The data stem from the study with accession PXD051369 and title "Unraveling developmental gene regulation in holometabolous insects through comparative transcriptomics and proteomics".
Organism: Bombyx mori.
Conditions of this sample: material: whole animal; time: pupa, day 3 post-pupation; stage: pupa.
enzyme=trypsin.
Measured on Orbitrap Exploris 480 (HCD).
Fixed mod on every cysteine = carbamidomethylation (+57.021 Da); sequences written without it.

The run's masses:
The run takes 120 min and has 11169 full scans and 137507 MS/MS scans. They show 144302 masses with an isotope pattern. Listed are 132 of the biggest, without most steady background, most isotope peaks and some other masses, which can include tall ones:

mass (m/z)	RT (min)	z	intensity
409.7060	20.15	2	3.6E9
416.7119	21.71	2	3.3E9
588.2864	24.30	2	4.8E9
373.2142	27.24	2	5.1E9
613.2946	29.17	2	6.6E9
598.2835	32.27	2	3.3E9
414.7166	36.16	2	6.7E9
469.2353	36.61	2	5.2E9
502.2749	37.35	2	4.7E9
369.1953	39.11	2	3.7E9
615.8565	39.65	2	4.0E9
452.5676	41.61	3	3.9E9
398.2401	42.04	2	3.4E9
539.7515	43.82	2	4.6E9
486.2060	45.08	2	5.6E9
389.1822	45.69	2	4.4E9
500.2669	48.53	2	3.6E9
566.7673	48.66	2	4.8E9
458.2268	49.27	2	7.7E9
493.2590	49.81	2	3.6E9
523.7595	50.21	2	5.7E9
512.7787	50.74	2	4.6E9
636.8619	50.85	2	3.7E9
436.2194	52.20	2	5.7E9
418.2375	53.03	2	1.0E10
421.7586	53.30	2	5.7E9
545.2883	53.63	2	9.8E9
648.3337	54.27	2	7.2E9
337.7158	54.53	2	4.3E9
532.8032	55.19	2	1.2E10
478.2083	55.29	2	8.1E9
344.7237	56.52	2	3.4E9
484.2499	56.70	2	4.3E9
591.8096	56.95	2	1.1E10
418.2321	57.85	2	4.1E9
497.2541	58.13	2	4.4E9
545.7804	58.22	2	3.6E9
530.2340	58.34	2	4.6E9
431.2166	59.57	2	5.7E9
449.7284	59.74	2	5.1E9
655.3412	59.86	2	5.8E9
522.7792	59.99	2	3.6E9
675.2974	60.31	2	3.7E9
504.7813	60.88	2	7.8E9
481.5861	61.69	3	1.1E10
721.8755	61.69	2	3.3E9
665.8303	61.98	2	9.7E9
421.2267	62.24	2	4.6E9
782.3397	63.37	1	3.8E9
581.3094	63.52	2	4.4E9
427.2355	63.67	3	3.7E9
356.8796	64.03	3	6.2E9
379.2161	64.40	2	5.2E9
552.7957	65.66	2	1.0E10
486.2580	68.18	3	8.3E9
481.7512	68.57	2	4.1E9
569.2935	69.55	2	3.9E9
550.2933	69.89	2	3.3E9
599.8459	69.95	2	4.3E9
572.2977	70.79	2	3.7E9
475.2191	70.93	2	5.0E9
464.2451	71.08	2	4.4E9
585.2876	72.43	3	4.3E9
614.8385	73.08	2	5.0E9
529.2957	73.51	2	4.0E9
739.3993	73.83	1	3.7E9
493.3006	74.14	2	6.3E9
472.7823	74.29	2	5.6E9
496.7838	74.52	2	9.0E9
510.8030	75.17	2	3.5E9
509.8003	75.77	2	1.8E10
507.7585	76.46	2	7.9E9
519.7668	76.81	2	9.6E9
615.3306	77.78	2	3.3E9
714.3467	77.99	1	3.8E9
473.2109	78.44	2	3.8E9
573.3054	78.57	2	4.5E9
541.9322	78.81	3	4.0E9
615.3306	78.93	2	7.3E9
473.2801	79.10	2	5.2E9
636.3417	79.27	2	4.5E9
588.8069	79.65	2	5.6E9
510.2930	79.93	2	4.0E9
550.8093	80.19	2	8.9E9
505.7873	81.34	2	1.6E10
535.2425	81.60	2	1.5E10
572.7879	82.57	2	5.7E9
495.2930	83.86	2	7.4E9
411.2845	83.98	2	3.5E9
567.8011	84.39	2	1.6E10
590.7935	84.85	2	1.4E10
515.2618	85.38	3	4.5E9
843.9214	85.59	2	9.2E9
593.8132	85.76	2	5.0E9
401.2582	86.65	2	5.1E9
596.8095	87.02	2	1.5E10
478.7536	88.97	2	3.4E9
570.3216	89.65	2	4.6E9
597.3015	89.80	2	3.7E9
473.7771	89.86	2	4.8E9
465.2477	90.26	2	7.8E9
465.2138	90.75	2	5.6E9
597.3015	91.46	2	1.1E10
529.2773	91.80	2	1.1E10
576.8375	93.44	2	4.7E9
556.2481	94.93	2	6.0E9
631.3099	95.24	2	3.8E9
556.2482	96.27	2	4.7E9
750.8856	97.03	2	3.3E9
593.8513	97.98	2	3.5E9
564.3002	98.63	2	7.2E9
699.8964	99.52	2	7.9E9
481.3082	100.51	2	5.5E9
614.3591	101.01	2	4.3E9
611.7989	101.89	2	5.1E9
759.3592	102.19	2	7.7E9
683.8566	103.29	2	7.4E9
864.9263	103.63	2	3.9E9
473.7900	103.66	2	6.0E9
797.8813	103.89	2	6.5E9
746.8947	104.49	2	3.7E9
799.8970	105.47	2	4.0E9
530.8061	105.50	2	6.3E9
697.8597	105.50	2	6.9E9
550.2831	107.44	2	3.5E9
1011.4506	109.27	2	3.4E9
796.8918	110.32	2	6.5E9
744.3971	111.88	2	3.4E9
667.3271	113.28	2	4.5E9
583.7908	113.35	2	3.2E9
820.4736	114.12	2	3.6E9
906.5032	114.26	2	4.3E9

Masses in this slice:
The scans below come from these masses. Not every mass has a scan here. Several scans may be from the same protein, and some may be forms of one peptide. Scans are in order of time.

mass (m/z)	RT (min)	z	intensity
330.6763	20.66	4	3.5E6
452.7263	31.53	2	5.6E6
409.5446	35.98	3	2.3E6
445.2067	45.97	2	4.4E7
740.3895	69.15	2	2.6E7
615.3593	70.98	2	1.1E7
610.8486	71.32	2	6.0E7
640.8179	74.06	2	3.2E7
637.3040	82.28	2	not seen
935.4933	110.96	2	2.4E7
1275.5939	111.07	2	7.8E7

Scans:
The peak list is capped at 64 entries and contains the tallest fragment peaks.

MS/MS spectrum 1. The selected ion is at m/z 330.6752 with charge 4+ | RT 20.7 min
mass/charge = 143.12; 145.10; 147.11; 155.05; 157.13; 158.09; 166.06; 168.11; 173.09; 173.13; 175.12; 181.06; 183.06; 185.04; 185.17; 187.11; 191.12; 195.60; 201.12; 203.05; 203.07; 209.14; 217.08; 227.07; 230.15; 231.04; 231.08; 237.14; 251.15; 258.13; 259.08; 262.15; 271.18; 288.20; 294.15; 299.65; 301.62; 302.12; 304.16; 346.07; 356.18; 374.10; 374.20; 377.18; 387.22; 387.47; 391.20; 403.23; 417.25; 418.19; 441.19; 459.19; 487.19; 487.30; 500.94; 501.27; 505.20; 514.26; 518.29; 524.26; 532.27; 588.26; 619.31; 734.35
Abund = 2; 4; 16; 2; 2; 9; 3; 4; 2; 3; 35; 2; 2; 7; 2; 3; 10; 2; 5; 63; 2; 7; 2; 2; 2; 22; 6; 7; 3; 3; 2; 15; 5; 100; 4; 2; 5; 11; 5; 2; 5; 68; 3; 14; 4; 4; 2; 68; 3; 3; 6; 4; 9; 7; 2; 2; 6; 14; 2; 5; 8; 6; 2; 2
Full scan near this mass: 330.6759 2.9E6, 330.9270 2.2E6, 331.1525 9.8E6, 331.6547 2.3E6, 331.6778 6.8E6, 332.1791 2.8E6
Matches: unknown

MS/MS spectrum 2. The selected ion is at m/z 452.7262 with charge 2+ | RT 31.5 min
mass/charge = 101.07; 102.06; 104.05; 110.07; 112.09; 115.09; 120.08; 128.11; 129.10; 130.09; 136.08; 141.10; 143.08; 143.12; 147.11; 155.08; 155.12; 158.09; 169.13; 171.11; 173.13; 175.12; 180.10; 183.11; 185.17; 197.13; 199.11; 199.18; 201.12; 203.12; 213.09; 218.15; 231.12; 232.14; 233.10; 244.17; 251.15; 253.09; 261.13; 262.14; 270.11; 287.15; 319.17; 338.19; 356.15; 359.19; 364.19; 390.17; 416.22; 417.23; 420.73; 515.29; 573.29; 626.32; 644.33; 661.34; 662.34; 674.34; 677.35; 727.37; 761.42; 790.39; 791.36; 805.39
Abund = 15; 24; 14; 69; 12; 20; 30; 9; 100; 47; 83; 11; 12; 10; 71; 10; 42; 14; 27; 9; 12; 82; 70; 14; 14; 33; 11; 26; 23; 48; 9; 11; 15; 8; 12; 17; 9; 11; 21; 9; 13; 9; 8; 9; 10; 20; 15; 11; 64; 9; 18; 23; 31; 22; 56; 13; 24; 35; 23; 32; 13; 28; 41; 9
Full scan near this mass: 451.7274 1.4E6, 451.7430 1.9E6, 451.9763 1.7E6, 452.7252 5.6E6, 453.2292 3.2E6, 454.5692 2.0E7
Matches:
1. LM[+15.9949]EVGPDK	confident
Source protein: Phosphatidic acid phosphatase type 2/haloperoxidase domain-containing protein (A0A8R2M9F3)
Assigned peaks: y1-H2O (129.10) | y1 (147.11) | y4 (416.22) | y6 (644.33) | y1-NH3 (130.09) | y7 (791.36) | b2-CH4SO (197.13) | y7-CH4SO (727.37) | E immonium (102.06) | y5 (515.29) | y6-H2O (626.32) | b2 (261.13) | y3 (359.19) | prec-CH4SO++ (420.73) | M immonium (104.05) | internal-GPD (270.11) | b3 (390.17) | y2 (262.14)

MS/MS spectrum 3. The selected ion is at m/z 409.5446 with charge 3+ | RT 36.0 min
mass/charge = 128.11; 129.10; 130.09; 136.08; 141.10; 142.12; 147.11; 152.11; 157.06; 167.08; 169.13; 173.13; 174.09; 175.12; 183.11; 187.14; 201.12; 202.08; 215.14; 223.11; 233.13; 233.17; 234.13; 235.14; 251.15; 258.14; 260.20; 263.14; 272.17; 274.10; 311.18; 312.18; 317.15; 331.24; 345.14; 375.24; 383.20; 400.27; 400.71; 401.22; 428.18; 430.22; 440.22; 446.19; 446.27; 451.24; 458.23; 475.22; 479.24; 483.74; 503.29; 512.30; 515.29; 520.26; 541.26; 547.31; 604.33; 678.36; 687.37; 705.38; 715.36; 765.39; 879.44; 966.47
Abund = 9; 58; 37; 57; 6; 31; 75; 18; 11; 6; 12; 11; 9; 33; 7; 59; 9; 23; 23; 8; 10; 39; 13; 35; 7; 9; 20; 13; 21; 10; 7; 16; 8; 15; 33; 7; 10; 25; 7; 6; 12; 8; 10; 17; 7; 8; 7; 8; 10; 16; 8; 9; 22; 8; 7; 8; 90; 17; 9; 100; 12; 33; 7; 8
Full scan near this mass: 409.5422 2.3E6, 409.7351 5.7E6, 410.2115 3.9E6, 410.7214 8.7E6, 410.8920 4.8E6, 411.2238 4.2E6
Matches:
1. FISNSYDKPR	confident
Source protein: Heat shock protein 75 kDa, mitochondrial (101737543, H9U397)
Assigned peaks: Y immonium (136.08) | a2 (233.17) | y6 (765.39) | y1 (175.12) | y3 (400.27) | y4 (515.29) | y2 (272.17) | y5 (678.36) | y8++ (483.74) | y7++ (440.22) | y6++ (383.20) | y8-NH3++ (475.22) | y8 (966.47) | y7 (879.44)

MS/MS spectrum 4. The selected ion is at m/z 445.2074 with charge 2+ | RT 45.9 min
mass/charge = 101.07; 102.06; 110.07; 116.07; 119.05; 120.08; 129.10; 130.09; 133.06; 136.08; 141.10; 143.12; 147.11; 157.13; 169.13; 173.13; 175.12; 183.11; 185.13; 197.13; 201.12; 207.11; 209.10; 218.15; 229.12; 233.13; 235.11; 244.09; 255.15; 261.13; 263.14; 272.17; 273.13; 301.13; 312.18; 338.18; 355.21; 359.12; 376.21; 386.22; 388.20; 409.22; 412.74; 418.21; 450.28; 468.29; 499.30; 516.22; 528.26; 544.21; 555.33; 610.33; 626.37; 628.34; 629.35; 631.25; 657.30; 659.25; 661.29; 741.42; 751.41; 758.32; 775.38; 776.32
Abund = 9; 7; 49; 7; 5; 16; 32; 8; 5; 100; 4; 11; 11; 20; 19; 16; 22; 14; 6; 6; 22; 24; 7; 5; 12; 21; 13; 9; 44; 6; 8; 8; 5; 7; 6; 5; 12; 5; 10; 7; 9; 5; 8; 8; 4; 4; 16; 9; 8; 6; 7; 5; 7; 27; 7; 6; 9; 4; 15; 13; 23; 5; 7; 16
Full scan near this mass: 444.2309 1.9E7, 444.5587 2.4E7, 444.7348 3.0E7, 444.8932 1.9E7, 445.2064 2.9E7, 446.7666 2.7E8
Matches:
1. LDGGEYHV	probable
Source protein: Phosphatidic acid phosphatase type 2/haloperoxidase domain-containing protein (A0A8R2M9F3)
Assigned peaks: Y immonium (136.08) | H immonium (110.07) | y2 (255.15) | a2 (201.12) | y7 (776.32) | y6 (661.29) | b2 (229.12) | internal-GGE (244.09) | y3 (418.21) | E immonium (102.06) | internal-DGGE (359.12)
Likely also present: YALDQDASLHAK/3 at m/z 444.56, with y1 (147.11) | y2 (218.15) | b2 (235.11) | y3 (355.21) | y4 (468.29) | y5 (555.33) | y6 (626.37)

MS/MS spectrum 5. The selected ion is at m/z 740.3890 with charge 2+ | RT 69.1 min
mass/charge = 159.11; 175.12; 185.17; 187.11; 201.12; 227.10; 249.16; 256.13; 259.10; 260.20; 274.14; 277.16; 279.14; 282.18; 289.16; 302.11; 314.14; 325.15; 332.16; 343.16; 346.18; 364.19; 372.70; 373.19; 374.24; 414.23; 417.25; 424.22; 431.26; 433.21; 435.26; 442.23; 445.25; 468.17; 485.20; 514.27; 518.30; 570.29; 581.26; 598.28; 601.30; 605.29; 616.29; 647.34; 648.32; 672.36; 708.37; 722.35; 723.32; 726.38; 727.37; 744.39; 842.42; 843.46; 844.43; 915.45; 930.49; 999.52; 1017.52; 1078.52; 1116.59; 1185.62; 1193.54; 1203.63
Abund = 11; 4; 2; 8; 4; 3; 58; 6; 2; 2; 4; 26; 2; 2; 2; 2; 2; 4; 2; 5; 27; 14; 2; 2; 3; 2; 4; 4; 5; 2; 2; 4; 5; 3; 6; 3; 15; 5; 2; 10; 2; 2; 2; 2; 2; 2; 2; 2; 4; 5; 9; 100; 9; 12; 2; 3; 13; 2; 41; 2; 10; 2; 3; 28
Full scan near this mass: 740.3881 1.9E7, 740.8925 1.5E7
Matches:
1. YLSVSSVPESGNLK	confident
Source protein: Heat shock protein 75 kDa, mitochondrial (101737543, H9U397)
Assigned peaks: y7 (744.39) | a2 (249.16) | y10 (1017.52) | y12 (1203.63) | b3-H2O (346.18) | b2 (277.16) | y5 (518.30) | b3 (364.19) | y9 (930.49) | y8 (843.46) | internal-SV-CO (159.11) | internal-PESGNL (598.28) | y11 (1116.59) | y7-NH3 (727.37) | internal-SV (187.11) | internal-PESGN (485.20) | internal-SVS-H2O (256.13) | y4 (431.26) | b4-H2O (445.25) | y7-H2O (726.38) | internal-SVS (274.14) | internal-LS (201.12) | y3 (374.24) | internal-PE (227.10) | y6 (647.34) | y7++ (372.70) | y10-H2O (999.52) | y4-NH3 (414.23) | y12-H2O (1185.62) | internal-PES (314.14) | internal-SGN (259.10) | y2 (260.20)

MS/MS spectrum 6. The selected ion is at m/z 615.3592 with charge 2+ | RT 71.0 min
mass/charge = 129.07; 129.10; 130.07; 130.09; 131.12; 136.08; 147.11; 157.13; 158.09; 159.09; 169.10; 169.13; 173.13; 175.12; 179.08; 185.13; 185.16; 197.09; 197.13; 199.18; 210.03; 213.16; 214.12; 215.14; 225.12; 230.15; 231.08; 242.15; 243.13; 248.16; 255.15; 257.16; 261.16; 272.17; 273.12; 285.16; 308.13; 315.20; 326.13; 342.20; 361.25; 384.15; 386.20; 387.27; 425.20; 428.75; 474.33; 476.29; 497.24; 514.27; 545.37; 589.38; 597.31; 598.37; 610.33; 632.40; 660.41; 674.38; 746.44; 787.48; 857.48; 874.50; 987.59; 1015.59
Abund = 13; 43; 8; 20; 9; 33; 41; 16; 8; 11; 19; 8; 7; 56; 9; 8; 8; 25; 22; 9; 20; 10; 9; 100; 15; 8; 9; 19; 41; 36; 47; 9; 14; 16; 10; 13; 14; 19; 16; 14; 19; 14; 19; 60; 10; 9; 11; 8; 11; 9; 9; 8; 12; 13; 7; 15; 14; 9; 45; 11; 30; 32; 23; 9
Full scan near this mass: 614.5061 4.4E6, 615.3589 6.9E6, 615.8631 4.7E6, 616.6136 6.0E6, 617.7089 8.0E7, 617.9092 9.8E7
Matches:
1. ELLQNSALITK	confident
Source protein: Heat shock protein 75 kDa, mitochondrial (101737543, H9U397)
Assigned peaks: a2 (215.14) | y7 (746.44) | y1-H2O (129.10) | y1 (147.11) | b2 (243.13) | y2 (248.16) | y8 (874.50) | y8-NH3 (857.48) | y9 (987.59) | y1-NH3 (130.09) | y3 (361.25) | internal-NSAL (386.20) | y6 (632.40) | b2-H2O (225.12) | y4 (474.33) | internal-NSA (273.12) | y8-H2O++ (428.75) | y5 (545.37) | y2-H2O (230.15)

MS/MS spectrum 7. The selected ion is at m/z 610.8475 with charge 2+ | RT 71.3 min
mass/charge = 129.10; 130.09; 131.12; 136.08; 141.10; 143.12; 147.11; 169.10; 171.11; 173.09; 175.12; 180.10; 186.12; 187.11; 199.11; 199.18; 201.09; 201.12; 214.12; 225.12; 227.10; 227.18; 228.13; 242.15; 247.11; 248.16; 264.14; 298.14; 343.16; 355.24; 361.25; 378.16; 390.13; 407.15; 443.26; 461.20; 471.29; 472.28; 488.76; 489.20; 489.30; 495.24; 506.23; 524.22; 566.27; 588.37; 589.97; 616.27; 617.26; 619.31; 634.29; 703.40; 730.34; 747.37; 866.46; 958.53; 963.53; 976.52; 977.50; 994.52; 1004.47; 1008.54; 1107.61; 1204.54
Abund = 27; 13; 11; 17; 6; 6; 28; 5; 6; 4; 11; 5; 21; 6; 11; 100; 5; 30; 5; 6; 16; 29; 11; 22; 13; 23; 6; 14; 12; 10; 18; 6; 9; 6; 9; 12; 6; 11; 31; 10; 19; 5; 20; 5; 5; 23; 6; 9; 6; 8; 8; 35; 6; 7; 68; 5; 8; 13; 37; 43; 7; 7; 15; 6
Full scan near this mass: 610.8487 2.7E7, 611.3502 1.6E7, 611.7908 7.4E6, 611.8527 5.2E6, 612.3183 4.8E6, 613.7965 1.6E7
Matches:
1. ILQYDVQITK	confident
Source protein: Phosphatidic acid phosphatase type 2/haloperoxidase domain-containing protein (A0A8R2M9F3)
Assigned peaks: a2 (199.18) | y7 (866.46) | y8 (994.52) | y8-NH3 (977.50) | y6 (703.40) | y8-H2O++ (488.76) | b2 (227.18) | y1 (147.11) | y1-H2O (129.10) | y2 (248.16) | y5 (588.37) | internal-LQ (242.15) | internal-QYDV (506.23) | y4 (489.30) | y3 (361.25) | Y immonium (136.08) | y9 (1107.61) | y1-NH3 (130.09) | y8-H2O (976.52) | internal-DVQ (343.16) | y4-NH3 (472.28) | internal-VQ (228.13) | b3 (355.24) | y4-H2O (471.29) | internal-YDV (378.16)

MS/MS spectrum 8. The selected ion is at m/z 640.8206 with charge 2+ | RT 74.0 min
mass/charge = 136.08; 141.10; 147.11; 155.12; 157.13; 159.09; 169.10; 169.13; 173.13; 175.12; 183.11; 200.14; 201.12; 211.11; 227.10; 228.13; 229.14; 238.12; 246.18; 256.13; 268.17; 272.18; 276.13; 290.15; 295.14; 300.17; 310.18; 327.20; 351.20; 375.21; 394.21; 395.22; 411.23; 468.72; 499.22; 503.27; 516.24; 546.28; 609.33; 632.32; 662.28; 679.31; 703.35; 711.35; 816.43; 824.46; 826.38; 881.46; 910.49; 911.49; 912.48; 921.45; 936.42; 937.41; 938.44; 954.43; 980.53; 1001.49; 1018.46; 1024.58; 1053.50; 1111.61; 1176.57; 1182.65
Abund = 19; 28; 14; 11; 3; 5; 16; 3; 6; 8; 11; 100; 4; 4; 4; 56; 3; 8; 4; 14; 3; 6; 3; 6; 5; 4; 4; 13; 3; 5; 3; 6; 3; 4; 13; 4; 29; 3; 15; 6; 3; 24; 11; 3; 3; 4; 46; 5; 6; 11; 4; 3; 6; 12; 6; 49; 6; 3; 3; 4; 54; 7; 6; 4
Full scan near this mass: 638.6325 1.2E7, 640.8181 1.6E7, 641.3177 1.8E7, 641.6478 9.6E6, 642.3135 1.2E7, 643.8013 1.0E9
Matches:
1. NIVQFYPERD	confident
Source protein: Inositol-1-monophosphatase (A0A8R2AJU5)
Assigned peaks: a2 (200.14) | b2 (228.13) | y8 (1053.50) | y7 (954.43) | y6 (826.38) | y4 (516.24) | y5 (679.31) | Y immonium (136.08) | y4-NH3 (499.22) | b3 (327.20) | y7-NH3 (937.41) | y2 (290.15) | y7-H2O (936.42) | internal-VQF (375.21) | y7-H2O++ (468.72) | b3-NH3 (310.18) | b2-NH3 (211.11) | internal-PE (227.10) | y5-NH3 (662.28) | internal-QF (276.13) | b2 13C (229.14)

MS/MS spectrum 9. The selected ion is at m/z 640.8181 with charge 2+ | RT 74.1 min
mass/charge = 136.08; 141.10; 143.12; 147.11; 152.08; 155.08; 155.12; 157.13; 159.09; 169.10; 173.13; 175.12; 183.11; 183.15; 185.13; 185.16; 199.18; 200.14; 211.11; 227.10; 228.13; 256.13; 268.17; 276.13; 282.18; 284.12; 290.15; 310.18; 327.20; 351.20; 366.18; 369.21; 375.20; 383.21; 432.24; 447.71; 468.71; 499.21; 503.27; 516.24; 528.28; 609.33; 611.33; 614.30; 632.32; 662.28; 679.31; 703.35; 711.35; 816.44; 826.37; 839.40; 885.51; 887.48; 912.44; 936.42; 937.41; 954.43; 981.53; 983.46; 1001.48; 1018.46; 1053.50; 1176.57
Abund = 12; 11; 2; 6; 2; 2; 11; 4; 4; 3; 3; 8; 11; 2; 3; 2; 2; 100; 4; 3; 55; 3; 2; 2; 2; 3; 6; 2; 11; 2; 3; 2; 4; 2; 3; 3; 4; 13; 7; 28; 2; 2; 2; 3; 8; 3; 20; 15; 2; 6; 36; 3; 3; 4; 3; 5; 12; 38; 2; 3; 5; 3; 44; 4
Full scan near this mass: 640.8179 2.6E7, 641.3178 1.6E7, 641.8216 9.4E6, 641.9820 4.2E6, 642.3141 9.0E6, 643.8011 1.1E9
The same precursor as scan 8 and at about the same time. The peaks in common include that scan's b2, b3, y2, y4, y5, y6, y7 and y8.
Matches:
1. NIVQFYPERD	confident
Source protein: Inositol-1-monophosphatase (A0A8R2AJU5)
Assigned peaks: a2 (200.14) | b2 (228.13) | y8 (1053.50) | y7 (954.43) | y6 (826.37) | y4 (516.24) | y5 (679.31) | y4-NH3 (499.21) | Y immonium (136.08) | y7-NH3 (937.41) | b3 (327.20) | y2 (290.15) | y7-H2O (936.42) | b2-NH3 (211.11) | internal-VQF (375.20) | y7-H2O++ (468.71) | y5-NH3 (662.28) | internal-PE (227.10) | internal-PER (383.21) | b3-NH3 (310.18) | internal-QF (276.13)

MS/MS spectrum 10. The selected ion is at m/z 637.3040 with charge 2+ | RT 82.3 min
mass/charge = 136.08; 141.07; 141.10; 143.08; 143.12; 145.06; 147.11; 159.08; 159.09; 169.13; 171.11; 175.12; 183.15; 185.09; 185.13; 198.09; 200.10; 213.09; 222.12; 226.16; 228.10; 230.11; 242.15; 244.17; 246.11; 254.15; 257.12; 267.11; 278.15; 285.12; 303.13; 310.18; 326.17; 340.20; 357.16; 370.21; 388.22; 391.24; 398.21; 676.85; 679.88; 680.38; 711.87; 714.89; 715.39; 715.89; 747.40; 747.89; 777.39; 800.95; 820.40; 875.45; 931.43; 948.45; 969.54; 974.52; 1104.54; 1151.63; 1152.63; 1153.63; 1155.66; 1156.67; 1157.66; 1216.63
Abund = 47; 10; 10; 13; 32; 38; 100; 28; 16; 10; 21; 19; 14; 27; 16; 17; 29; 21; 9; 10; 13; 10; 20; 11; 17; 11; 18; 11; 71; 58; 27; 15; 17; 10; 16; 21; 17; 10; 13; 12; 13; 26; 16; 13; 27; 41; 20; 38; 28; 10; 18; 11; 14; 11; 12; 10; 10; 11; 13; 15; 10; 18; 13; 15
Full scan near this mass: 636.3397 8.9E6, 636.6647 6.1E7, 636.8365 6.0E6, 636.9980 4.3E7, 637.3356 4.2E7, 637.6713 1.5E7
Matches:
1. DPLQYEAFYK	probable
Source protein: Heat shock protein 75 kDa, mitochondrial (101737543, H9U397)
Assigned peaks: y1 (147.11) | Y immonium (136.08) | a2 (185.09) | b2 (213.09) | y6 (820.40) | b3 (326.17) | y2 (310.18) | y7-NH3 (931.43) | y7 (948.45)

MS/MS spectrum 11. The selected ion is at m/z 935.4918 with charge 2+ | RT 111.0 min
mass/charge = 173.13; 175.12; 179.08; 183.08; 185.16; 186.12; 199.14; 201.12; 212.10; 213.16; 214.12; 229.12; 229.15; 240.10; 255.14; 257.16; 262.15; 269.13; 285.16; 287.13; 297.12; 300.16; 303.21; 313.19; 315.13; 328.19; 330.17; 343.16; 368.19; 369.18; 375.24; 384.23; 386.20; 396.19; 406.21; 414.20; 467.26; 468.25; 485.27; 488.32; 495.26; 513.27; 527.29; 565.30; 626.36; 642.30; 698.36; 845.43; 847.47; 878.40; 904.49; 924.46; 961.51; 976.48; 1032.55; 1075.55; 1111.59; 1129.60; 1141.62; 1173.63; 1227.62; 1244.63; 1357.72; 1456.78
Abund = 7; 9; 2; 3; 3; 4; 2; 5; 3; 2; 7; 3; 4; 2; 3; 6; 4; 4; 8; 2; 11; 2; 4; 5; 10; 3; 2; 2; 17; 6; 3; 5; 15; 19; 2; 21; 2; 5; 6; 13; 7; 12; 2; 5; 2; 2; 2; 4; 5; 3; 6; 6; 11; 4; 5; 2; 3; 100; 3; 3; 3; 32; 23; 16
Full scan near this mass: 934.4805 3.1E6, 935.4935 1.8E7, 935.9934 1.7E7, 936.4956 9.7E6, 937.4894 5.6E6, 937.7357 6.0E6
Matches:
1. EAGGVVIDPAGGPFDILSR	confident
Source protein: Inositol-1-monophosphatase (A0A8R2AJU5)
Assigned peaks: y11 (1129.60) | y12 (1244.63) | y13 (1357.72) | b5 (414.20) | b5-H2O (396.19) | y14 (1456.78) | a5 (386.20) | y4 (488.32) | b6 (513.27) | b4-H2O (297.12) | y9 (961.51) | b4 (315.13) | y1 (175.12) | internal-AGGV (285.16) | b6-H2O (495.26) | internal-LS-CO (173.13) | internal-GGV (214.12) | a6 (485.27) | y8 (904.49) | y10 (1032.55) | internal-LS (201.12) | y11++ (565.30) | internal-GGVV (313.19) | y7 (847.47) | y2 (262.15) | y3 (375.24) | y11-H2O (1111.59) | b2-H2O (183.08) | internal-GGP (212.10) | internal-VI-CO (185.16) | internal-VID (328.19) | internal-ID (229.12) | internal-VV (199.14) | internal-VI (213.16) | b3-H2O (240.10)

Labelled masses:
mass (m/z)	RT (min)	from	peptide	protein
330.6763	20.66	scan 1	unknown	-
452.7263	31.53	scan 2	LM[+15.9949]EVGPDK	Phosphatidic acid phosphatase type 2/haloperoxidase domain-containing protein (A0A8R2M9F3)
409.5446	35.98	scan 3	FISNSYDKPR	Heat shock protein 75 kDa, mitochondrial (H9U397)
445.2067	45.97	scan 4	LDGGEYHV	Phosphatidic acid phosphatase type 2/haloperoxidase domain-containing protein (A0A8R2M9F3)
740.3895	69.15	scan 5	YLSVSSVPESGNLK	Heat shock protein 75 kDa, mitochondrial (H9U397)
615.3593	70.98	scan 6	ELLQNSALITK	Heat shock protein 75 kDa, mitochondrial (H9U397)
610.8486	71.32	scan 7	ILQYDVQITK	Phosphatidic acid phosphatase type 2/haloperoxidase domain-containing protein (A0A8R2M9F3)
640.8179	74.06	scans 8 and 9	NIVQFYPERD	Inositol-1-monophosphatase (A0A8R2AJU5)
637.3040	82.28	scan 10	DPLQYEAFYK	Heat shock protein 75 kDa, mitochondrial (H9U397)
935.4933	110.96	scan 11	EAGGVVIDPAGGPFDILSR	Inositol-1-monophosphatase (A0A8R2AJU5)
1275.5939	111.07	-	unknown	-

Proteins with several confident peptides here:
- Scans 2, 4 and 7: 3 peptides of Phosphatidic acid phosphatase type 2/haloperoxidase domain-containing protein (A0A8R2M9F3). These scans cover residues 20-29, 112-119 and 209-216 of its 216 residues.
- Scans 3, 5, 6 and 10: 4 peptides of Heat shock protein 75 kDa, mitochondrial (101737543, H9U397). These scans cover residues 113-126, 309-318, 395-405 and 425-434 of its 693 residues.
- Scans 8, 9 and 11: 2 peptides of Inositol-1-monophosphatase (A0A8R2AJU5). These scans cover residues 229-247 and 264-273 of its 273 residues.